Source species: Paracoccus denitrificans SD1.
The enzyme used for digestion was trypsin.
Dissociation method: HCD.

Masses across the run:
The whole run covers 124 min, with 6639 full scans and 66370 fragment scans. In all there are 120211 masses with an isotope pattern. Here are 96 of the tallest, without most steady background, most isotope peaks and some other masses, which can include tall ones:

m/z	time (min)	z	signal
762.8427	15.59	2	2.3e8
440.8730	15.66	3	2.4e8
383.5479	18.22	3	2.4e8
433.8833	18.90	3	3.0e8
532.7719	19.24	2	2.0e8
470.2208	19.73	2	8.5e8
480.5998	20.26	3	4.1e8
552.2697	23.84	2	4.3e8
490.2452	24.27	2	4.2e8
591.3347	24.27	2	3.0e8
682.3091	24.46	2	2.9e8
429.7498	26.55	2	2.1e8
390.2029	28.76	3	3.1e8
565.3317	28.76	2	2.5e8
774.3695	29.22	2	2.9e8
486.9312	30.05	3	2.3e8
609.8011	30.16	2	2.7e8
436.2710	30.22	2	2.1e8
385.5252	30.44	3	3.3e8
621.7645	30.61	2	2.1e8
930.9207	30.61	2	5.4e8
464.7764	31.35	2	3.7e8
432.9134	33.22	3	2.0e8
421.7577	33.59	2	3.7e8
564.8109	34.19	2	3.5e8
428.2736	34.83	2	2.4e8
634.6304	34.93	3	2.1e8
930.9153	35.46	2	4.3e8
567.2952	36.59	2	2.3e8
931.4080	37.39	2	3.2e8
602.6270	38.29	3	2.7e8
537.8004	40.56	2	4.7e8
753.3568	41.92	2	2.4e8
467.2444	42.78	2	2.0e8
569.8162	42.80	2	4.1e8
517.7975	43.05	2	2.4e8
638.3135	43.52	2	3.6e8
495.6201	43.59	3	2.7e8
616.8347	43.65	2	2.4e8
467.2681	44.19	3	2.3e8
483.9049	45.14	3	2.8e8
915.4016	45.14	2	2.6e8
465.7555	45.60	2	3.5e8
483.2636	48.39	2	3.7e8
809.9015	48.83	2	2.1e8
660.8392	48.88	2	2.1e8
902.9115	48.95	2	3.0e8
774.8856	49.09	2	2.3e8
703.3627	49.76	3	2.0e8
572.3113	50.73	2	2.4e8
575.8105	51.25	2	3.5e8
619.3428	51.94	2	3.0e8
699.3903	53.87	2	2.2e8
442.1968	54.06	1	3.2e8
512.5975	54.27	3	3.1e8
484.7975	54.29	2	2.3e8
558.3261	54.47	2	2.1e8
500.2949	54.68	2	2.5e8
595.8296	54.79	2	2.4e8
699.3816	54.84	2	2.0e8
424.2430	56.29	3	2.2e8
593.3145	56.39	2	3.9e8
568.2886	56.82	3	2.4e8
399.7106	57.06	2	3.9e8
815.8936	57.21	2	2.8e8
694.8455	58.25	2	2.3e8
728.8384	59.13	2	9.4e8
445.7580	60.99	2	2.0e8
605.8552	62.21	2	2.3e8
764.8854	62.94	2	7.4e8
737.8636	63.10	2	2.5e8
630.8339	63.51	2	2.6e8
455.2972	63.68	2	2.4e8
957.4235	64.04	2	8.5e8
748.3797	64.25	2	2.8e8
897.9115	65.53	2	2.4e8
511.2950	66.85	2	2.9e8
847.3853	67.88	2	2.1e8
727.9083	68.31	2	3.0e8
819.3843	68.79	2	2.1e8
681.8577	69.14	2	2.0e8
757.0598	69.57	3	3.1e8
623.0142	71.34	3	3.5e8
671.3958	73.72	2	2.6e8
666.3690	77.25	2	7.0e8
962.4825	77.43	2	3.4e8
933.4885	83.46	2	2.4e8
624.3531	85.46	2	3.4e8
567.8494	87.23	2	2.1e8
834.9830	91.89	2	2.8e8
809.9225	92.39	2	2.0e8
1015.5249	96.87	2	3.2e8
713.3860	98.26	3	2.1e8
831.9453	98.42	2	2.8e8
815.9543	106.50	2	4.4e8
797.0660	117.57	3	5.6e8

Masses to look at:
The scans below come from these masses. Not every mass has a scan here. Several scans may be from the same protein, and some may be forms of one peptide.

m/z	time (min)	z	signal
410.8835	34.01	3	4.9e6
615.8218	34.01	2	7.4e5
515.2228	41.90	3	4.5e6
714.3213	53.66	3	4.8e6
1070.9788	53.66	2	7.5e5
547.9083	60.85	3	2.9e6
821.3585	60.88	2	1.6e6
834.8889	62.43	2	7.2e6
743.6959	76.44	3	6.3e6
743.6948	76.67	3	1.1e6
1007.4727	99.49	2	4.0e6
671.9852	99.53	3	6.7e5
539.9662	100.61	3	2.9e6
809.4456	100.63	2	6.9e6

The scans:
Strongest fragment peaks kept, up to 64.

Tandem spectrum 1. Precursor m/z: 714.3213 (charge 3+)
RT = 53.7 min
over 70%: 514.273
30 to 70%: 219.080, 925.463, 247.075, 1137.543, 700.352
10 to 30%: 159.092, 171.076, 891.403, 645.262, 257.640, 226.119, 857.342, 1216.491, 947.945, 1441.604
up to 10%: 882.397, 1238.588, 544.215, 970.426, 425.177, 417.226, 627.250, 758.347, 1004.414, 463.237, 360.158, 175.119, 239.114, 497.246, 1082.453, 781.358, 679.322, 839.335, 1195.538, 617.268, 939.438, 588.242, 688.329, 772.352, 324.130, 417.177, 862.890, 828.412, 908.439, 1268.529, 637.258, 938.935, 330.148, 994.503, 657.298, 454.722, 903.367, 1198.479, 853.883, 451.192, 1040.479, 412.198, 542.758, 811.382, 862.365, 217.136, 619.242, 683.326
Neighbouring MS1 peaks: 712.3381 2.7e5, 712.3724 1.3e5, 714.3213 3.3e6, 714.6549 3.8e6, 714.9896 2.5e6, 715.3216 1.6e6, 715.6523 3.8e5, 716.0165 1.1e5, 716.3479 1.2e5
Best hit: DMIGYGEHTPDPQWPGNAR (confidence 99%)
From: Chitooligosaccharide deacetylase (Pden_3795, A1B8L7)
Assigned peaks: 514.27 = y5, 219.08 = a2, 925.46 = y8, 247.08 = b2, 1137.54 = y10, 700.35 = y6, 159.09 = imm W, 891.40 = y16 2+, 257.64 = y5 2+, 226.12 = PQ internal, 1216.49 = b11, 947.95 = y17 2+, 1441.60 = b13, 882.40 = y16-H2O 2+, 1238.59 = y11, 425.18 = GEHT internal, 1004.41 = b9, 463.24 = y8 2+, 360.16 = b3, 175.12 = y1, 239.11 = HT internal, 497.25 = y5-NH3, 781.36 = y14 2+, 679.32 = y12-H2O 2+, 939.44 = y17-NH3 2+, 688.33 = y12 2+, 772.35 = y14-H2O 2+, 324.13 = GEH internal, 417.18 = b4, 862.89 = y15 2+, 828.41 = y7, 908.44 = y8-NH3, 637.26 = b6, 938.94 = y17-H2O 2+, 454.72 = y8-NH3 2+, 903.37 = b8, 1198.48 = b11-H2O, 451.19 = HTPD internal, 412.20 = PQW internal, 811.38 = y7-NH3, 683.33 = y6-NH3

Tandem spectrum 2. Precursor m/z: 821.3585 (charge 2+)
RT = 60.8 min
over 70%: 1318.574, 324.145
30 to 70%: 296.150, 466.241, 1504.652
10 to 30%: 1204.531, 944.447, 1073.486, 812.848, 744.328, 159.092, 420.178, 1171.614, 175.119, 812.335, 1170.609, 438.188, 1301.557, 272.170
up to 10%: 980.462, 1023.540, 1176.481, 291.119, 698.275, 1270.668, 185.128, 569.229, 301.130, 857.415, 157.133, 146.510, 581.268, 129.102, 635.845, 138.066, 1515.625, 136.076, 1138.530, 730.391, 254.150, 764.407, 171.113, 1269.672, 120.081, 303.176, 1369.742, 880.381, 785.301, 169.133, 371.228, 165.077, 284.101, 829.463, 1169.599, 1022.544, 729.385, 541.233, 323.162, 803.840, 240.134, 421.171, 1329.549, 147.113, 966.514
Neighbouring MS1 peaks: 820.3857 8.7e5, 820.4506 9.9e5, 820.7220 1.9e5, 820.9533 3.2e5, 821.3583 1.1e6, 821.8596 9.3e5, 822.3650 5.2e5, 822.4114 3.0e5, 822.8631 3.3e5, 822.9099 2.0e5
Best hit: HWNMESIYDYGAR (confidence 99%)
From: Chitooligosaccharide deacetylase (Pden_3795, A1B8L7)
Assigned peaks: 1318.57 = y11, 324.15 = b2, 296.15 = a2, 466.24 = y4, 1504.65 = y12, 1204.53 = y10, 944.45 = y8, 1073.49 = y9, 812.85 = precursor-NH3 2+, 744.33 = y6, 159.09 = imm W, 420.18 = b3-H2O, 175.12 = y1, 438.19 = b3, 1301.56 = y11-NH3, 1176.48 = b9, 698.28 = b5, 569.23 = b4, 301.13 = WN internal, 857.42 = y7, 581.27 = y5, 136.08 = imm Y, 303.18 = y3, 880.38 = b7-H2O, 785.30 = b6, 541.23 = a4

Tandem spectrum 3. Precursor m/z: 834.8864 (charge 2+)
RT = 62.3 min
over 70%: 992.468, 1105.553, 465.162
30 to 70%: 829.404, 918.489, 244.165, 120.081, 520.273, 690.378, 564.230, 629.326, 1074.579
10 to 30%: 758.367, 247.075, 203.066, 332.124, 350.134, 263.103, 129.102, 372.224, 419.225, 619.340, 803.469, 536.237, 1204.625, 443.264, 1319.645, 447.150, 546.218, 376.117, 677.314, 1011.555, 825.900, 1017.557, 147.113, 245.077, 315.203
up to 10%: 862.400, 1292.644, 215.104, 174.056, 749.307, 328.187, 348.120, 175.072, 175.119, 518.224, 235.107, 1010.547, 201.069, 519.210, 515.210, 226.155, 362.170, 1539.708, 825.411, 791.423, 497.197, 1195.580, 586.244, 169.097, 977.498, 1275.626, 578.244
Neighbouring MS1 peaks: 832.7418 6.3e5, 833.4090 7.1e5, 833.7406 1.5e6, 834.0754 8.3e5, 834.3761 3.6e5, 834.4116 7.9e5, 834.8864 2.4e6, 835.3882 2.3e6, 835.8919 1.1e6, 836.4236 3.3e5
Best hit: DSFDVLYAEGEAGAPK (confidence 90%)
From: Chitooligosaccharide deacetylase (Pden_3795, A1B8L7)
Assigned peaks: 992.47 = y10, 1105.55 = y11, 465.16 = b4, 829.40 = y9, 244.17 = y2, 120.08 = imm F, 564.23 = b5, 629.33 = y7, 758.37 = y8, 203.07 = b2, 332.12 = b3-H2O, 350.13 = b3, 263.10 = FD internal, 129.10 = y1-H2O, 372.22 = y4, 536.24 = a5, 1204.63 = y12, 443.26 = y5, 1319.65 = y13, 447.15 = b4-H2O, 546.22 = b5-H2O, 677.31 = b6, 147.11 = y1, 315.20 = y3, 215.10 = DV internal, 328.19 = DVL internal, 175.07 = a2, 235.11 = SF internal, 226.16 = y2-H2O, 362.17 = FDV internal, 169.10 = AP internal

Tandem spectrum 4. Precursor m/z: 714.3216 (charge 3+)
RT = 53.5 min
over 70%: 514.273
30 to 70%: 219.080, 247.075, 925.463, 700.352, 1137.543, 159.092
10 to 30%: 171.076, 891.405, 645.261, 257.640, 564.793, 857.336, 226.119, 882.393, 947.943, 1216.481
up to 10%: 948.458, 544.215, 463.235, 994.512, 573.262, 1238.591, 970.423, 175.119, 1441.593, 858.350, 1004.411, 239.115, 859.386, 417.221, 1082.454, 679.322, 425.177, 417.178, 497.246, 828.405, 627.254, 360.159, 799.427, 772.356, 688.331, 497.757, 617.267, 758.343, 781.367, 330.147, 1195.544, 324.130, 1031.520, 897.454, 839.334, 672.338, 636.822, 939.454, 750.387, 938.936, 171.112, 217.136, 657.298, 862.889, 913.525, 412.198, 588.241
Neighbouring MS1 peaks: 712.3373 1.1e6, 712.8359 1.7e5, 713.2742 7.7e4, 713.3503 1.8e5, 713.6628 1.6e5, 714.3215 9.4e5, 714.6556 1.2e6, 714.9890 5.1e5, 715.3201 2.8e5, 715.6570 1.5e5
The same precursor as scan 1 and at about the same time. The peaks in common include that scan's y8, y8 2+, y10, y11, y12 2+, y14 2+, y16 2+ and y17 2+.
Best hit: DMIGYGEHTPDPQWPGNAR (confidence 99%)
From: Chitooligosaccharide deacetylase (Pden_3795, A1B8L7)
Assigned peaks: 514.27 = y5, 219.08 = a2, 247.08 = b2, 925.46 = y8, 700.35 = y6, 1137.54 = y10, 159.09 = imm W, 891.41 = y16 2+, 257.64 = y5 2+, 226.12 = PQ internal, 947.94 = y17 2+, 1216.48 = b11, 463.24 = y8 2+, 1238.59 = y11, 175.12 = y1, 1441.59 = b13, 1004.41 = b9, 239.12 = HT internal, 417.22 = y4, 679.32 = y12-H2O 2+, 425.18 = GEHT internal, 417.18 = b4, 497.25 = y5-NH3, 828.41 = y7, 360.16 = b3, 772.36 = y14-H2O 2+, 688.33 = y12 2+, 781.37 = y14 2+, 324.13 = GEH internal, 938.94 = y17-H2O 2+, 171.11 = IG internal, 412.20 = PQW internal

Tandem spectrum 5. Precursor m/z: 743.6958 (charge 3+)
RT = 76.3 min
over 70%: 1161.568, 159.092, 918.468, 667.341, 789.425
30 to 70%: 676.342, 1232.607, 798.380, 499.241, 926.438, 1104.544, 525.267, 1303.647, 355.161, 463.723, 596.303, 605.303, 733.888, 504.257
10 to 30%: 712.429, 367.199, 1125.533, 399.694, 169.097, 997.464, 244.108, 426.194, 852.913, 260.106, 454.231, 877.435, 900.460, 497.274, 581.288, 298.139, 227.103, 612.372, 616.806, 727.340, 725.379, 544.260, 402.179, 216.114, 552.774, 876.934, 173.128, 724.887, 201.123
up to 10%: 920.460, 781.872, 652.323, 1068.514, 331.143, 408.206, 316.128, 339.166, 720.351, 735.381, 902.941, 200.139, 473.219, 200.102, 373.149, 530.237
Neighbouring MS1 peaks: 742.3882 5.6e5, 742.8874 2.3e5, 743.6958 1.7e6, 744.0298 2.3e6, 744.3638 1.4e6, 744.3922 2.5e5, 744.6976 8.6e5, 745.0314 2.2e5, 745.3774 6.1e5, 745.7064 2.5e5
Best hit: PAEQVAAMQAAGWEIATHGYK (confidence 40%); or APEQVAAMQAAGWEIATHGYK (confidence 35%); or anything else (confidence 25%)
Two adjacent residues could be the other way round.
Assigned peaks, assuming the first: 1161.57 = y10, 159.09 = imm W, 918.47 = y8, 667.34 = b7, 789.43 = y7, 676.34 = y6, 1232.61 = y11, 798.38 = b8, 926.44 = b9, 1104.54 = y9, 525.27 = b5, 1303.65 = y12, 596.30 = b6, 605.30 = y5, 504.26 = y4, 367.20 = y3, 1125.53 = b12, 169.10 = b2, 244.11 = GW internal, 426.19 = b4, 852.91 = y16 2+, 260.11 = MQ internal, 900.46 = y8-H2O, 497.27 = a5, 581.29 = y10 2+, 298.14 = b3, 616.81 = y11 2+, 544.26 = y9-NH3 2+, 402.18 = AAMQ internal, 216.11 = GW-CO internal, 552.77 = y9 2+, 781.87 = y14 2+, 652.32 = y12 2+, 1068.51 = b11, 331.14 = AMQ internal, 316.13 = WE internal, 200.10 = QA internal, 373.15 = GWE internal

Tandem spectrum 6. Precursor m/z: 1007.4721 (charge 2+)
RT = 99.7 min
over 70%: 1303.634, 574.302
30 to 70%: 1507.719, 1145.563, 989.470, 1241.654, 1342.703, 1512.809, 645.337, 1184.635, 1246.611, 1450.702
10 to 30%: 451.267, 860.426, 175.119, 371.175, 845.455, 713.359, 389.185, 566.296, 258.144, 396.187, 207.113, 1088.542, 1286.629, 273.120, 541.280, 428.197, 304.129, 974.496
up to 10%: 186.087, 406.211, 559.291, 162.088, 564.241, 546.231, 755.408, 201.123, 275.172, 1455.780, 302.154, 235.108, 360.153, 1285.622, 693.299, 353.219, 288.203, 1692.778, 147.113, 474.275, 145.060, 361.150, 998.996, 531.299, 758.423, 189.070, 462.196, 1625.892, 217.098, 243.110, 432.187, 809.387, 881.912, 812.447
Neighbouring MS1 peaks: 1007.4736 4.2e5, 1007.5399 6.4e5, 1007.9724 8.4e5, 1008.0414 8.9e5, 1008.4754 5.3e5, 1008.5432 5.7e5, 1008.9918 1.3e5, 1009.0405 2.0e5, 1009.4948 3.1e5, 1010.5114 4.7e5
Best hit: FSSGQGFGTGVEFFDYLR (confidence 99%)
From: Chitooligosaccharide deacetylase (Pden_3795, A1B8L7)
Assigned peaks: 1303.63 = y11, 1507.72 = y13, 1145.56 = y9, 989.47 = y7, 1246.61 = y10, 1450.70 = y12, 451.27 = y3, 860.43 = y6, 175.12 = y1, 713.36 = y5, 566.30 = y4, 258.14 = TGV internal, 207.11 = a2, 1088.54 = y8, 1286.63 = y11-H2O M+1, 273.12 = SGQ internal, 304.13 = b3-H2O, 186.09 = GQ internal, 564.24 = b6, 546.23 = b6-H2O, 235.11 = b2, 360.15 = SSGQ internal, 1285.62 = y11-H2O, 693.30 = b7-H2O, 288.20 = y2, 145.06 = SG internal, 361.15 = b4-H2O, 217.10 = b2-H2O, 243.11 = GQG internal, 809.39 = y14-H2O 2+, 881.91 = y16-NH3 2+
Probably co-isolated: MGISLGLTGPLESIAPAMQK [z=2] - 147.11 = y1, 189.07 = b2, 275.17 = y2, 302.15 = b3, 389.19 = b4, 406.21 = y3, 559.29 = b6, 574.30 = y5, 645.34 = y6, 758.42 = y7, 845.46 = y8, 974.50 = y9, 1184.64 = y11, 1241.65 = y12, 1342.70 = y13, 1455.78 = y14, 1512.81 = y15, 1625.89 = y16

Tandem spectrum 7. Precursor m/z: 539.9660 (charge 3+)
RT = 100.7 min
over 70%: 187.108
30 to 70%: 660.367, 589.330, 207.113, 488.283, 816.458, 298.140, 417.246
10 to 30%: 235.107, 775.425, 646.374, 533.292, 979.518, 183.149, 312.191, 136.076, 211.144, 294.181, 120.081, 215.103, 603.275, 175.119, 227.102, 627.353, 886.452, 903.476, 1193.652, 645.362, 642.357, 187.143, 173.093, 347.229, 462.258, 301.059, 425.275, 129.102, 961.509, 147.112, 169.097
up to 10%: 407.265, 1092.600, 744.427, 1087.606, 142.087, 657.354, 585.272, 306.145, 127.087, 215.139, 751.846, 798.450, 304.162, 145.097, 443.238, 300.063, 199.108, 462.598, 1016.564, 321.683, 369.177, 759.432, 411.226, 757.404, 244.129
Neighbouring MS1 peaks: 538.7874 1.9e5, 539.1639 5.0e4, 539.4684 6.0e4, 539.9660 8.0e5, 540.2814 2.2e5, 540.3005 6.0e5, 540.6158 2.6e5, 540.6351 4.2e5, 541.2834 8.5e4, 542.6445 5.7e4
Best hit: DVPLTIYGVATALER (confidence 99%)
From: Chitooligosaccharide deacetylase (Pden_3795, A1B8L7)
Assigned peaks: 187.11 = a2, 660.37 = y6, 589.33 = y5, 488.28 = y4, 816.46 = y8, 417.25 = y3, 979.52 = y9, 183.15 = PL-CO internal, 312.19 = PLT internal, 136.08 = imm Y, 211.14 = PL internal, 294.18 = PLT-H2O internal, 215.10 = b2, 175.12 = y1, 1193.65 = y11, 645.36 = y12-NH3 2+, 642.36 = y6-H2O, 187.14 = LT-CO internal, 173.09 = AT internal, 425.28 = PLTI internal, 961.51 = y9-H2O, 1092.60 = y10, 215.14 = LT internal, 798.45 = y8-H2O, 304.16 = y2, 145.10 = AT-CO internal, 321.68 = y6-H2O 2+, 759.43 = y7, 244.13 = ATA internal
Probably co-isolated: SFAPEALQELADSLK [z=3] - 147.11 = y1, 235.11 = b2, 306.15 = b3, 347.23 = y3, 462.26 = y4, 533.29 = y5, 603.28 = b6, 646.37 = y6, 775.43 = y7, 903.48 = y8, 1016.56 = y9, 1087.61 = y10

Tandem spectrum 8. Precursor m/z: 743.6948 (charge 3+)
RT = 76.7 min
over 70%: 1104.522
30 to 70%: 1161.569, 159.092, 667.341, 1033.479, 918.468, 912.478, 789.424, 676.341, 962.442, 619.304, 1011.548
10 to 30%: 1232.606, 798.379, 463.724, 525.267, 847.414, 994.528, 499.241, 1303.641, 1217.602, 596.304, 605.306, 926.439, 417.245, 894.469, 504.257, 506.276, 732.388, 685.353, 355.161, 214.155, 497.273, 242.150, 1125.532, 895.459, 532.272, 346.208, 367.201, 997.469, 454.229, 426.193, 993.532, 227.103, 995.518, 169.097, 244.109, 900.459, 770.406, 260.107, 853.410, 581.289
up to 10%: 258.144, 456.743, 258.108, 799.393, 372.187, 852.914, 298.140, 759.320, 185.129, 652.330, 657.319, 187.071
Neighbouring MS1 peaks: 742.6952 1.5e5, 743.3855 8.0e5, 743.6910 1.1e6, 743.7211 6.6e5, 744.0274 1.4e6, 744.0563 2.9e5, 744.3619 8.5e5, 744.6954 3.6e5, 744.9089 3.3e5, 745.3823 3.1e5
Best hit: APEQVAAMQAAGWEIATHGYK (confidence 95%)
From: Chitooligosaccharide deacetylase (Pden_3795, A1B8L7)
Assigned peaks: 1161.57 = y10, 159.09 = imm W, 667.34 = b7, 1033.48 = b20-NH3 2+, 918.47 = y8, 789.42 = y7, 676.34 = y6, 1232.61 = y11, 798.38 = b8, 525.27 = b5, 1303.64 = y12, 596.30 = b6, 605.31 = y5, 926.44 = b9, 504.26 = y4, 355.16 = PEQ internal, 497.27 = a5, 1125.53 = b12, 367.20 = y3, 997.47 = b10, 454.23 = PEQV internal, 227.10 = PE internal, 169.10 = b2, 244.11 = GW internal, 900.46 = y8-H2O, 260.11 = MQ internal, 853.41 = y16 2+ M+1, 581.29 = y10 2+, 258.11 = EQ internal, 852.91 = y16 2+, 298.14 = b3, 185.13 = IA internal, 652.33 = y12 2+
Probably co-isolated: QIIGESGLNVIAADDLSDAAQK [z=3] - 242.15 = b2, 346.21 = y3, 417.25 = y4, 532.27 = y5, 619.30 = y6, 685.35 = b7, 732.39 = y7, 847.41 = y8, 912.48 = b9, 962.44 = y9, 1011.55 = b10, 1104.52 = y11, 1217.60 = y12

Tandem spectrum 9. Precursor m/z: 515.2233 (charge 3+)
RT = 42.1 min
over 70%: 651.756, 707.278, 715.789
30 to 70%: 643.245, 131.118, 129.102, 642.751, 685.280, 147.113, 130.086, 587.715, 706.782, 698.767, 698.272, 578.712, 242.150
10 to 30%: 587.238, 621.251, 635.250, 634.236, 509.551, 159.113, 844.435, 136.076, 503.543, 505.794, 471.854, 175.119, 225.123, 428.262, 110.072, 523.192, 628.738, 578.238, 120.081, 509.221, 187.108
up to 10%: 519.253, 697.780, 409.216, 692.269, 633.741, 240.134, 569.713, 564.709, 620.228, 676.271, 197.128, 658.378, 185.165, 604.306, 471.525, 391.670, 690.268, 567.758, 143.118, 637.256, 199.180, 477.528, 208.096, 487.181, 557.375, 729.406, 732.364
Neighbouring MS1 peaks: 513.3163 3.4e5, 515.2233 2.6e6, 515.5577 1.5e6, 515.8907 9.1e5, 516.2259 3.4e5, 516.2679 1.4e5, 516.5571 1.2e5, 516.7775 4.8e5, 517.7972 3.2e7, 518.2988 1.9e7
Best hit: none found

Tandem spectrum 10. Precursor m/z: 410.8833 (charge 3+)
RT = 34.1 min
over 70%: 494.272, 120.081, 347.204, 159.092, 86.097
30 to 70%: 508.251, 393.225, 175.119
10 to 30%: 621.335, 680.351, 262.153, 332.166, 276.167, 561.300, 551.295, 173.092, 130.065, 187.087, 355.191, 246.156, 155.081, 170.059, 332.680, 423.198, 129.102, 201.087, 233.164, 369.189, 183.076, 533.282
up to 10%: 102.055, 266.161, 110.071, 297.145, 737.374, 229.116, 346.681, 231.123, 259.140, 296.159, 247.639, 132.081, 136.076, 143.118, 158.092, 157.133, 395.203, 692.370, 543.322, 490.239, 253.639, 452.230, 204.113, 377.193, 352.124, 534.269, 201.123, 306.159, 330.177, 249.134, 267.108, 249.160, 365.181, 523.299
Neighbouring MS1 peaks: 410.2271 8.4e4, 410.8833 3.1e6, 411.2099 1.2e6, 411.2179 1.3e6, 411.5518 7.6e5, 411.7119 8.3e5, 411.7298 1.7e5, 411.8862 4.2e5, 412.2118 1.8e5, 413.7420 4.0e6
Best hit: KHEGVWFATR (confidence 99%)
From: Chitooligosaccharide deacetylase (Pden_3795, A1B8L7)
Assigned peaks: 494.27 = y4, 120.08 = imm F, 347.20 = y3, 159.09 = imm W, 175.12 = y1, 680.35 = y5, 332.17 = y5-NH3 2+, 276.17 = y2, 551.30 = b5, 173.09 = AT internal, 155.08 = AT-H2O internal, 423.20 = HEGV internal, 369.19 = b6 2+, 533.28 = b5-H2O, 102.06 = imm E, 266.16 = b2, 110.07 = imm H, 737.37 = b6, 259.14 = y2-NH3, 247.64 = y4 2+, 158.09 = y1-NH3, 395.20 = b3, 452.23 = b4, 377.19 = b3-H2O, 534.27 = b5-NH3, 330.18 = y3-NH3, 249.13 = b2-NH3, 267.11 = HE internal, 523.30 = a5

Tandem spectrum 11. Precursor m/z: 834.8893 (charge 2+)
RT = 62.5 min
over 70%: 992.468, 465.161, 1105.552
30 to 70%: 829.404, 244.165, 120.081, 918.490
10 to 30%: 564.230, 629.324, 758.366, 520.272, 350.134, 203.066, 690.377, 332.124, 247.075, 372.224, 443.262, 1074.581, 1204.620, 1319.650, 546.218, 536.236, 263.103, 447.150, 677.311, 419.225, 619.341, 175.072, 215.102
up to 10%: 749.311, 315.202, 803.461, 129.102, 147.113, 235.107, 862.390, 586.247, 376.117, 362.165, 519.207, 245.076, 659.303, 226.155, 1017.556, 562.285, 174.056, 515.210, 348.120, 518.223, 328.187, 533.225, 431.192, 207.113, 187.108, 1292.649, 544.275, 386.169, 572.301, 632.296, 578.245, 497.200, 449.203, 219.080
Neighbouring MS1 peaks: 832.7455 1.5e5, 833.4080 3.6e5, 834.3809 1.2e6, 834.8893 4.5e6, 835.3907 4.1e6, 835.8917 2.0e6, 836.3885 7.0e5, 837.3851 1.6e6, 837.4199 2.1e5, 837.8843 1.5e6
The same precursor as scan 3 and at about the same time. Recurring here: scan 3's y5, y7, y8, y9, y10, y11, y12 and y13.
Best hit: DSFDVLYAEGEAGAPK (confidence 99%)
From: Chitooligosaccharide deacetylase (Pden_3795, A1B8L7)
Assigned peaks: 992.47 = y10, 465.16 = b4, 1105.55 = y11, 829.40 = y9, 244.17 = y2, 120.08 = imm F, 564.23 = b5, 629.32 = y7, 758.37 = y8, 350.13 = b3, 203.07 = b2, 332.12 = b3-H2O, 372.22 = y4, 443.26 = y5, 1204.62 = y12, 1319.65 = y13, 546.22 = b5-H2O, 536.24 = a5, 263.10 = FD internal, 447.15 = b4-H2O, 677.31 = b6, 175.07 = a2, 215.10 = DV internal, 315.20 = y3, 129.10 = y1-H2O, 147.11 = y1, 235.11 = SF internal, 659.30 = b6-H2O, 226.16 = y2-H2O, 328.19 = DVL internal, 207.11 = SF-CO internal, 187.11 = DV-CO internal, 544.28 = y11-H2O 2+, 572.30 = y6, 449.20 = SFDV internal

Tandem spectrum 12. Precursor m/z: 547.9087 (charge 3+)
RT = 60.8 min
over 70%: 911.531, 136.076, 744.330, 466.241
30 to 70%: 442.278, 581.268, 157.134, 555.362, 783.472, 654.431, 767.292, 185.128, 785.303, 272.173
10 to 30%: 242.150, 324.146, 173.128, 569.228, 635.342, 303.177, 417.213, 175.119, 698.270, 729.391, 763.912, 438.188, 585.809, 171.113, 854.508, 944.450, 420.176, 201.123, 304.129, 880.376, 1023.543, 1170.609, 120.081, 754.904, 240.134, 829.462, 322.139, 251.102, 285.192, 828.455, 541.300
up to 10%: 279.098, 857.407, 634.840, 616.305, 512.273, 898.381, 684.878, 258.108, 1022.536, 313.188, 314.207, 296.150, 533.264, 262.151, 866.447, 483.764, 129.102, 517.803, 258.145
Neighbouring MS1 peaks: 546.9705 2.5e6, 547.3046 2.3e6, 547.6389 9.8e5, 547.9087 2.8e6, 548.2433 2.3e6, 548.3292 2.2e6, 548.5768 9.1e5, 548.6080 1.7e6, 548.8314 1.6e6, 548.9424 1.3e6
The same neutral mass as scan 2, in a different charge state and at about the same time. Shared peaks include scan 2's b6, y1, y3, y4, y5, y6, y7 and y8.
Best hit: HWNMESIYDYGAR (confidence 99%)
From: Chitooligosaccharide deacetylase (Pden_3795, A1B8L7)
Assigned peaks: 136.08 = imm Y, 744.33 = y6, 466.24 = y4, 581.27 = y5, 767.29 = b6-H2O, 785.30 = b6, 324.15 = b2, 173.13 = SI-CO internal, 569.23 = b4, 303.18 = y3, 175.12 = y1, 698.27 = b5, 438.19 = b3, 944.45 = y8, 420.18 = b3-H2O, 201.12 = SI internal, 880.38 = b7-H2O, 251.10 = YD-CO internal, 279.10 = YD internal, 857.41 = y7, 898.38 = b7, 296.15 = a2
Probably co-isolated: IGTVVFGHVLNTEPR [z=3] - 171.11 = b2, 272.17 = y2, 616.31 = y5, 729.39 = y6, 828.46 = y7, 1022.54 = y9

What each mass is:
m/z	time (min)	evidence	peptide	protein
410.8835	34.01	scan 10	KHEGVWFATR	Chitooligosaccharide deacetylase (A1B8L7)
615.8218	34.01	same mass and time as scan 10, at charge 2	KHEGVWFATR	Chitooligosaccharide deacetylase (A1B8L7)
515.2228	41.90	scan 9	unknown	-
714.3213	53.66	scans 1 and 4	DMIGYGEHTPDPQWPGNAR	Chitooligosaccharide deacetylase (A1B8L7)
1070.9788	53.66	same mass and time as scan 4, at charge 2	DMIGYGEHTPDPQWPGNAR	Chitooligosaccharide deacetylase (A1B8L7)
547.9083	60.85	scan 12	HWNMESIYDYGAR	Chitooligosaccharide deacetylase (A1B8L7)
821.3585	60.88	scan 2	HWNMESIYDYGAR	Chitooligosaccharide deacetylase (A1B8L7)
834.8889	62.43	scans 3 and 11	DSFDVLYAEGEAGAPK	Chitooligosaccharide deacetylase (A1B8L7)
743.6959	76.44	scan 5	PAEQVAAMQAAGWEIATHGYK (only a guess)	-
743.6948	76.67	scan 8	APEQVAAMQAAGWEIATHGYK	Chitooligosaccharide deacetylase (A1B8L7)
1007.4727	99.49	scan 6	FSSGQGFGTGVEFFDYLR	Chitooligosaccharide deacetylase (A1B8L7)
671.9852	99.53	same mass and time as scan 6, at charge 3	FSSGQGFGTGVEFFDYLR	Chitooligosaccharide deacetylase (A1B8L7)
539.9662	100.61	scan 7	DVPLTIYGVATALER	Chitooligosaccharide deacetylase (A1B8L7)
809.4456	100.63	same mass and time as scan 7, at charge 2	DVPLTIYGVATALER	Chitooligosaccharide deacetylase (A1B8L7)

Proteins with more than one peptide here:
- Scans 1, 2, 3, 4, 6, 7, 8, 10, 11 and 12: 7 peptides of Chitooligosaccharide deacetylase (Pden_3795, A1B8L7). These scans cover residues 6-24, 66-78, 90-125, 214-247 and 276-285 of its 470 residues.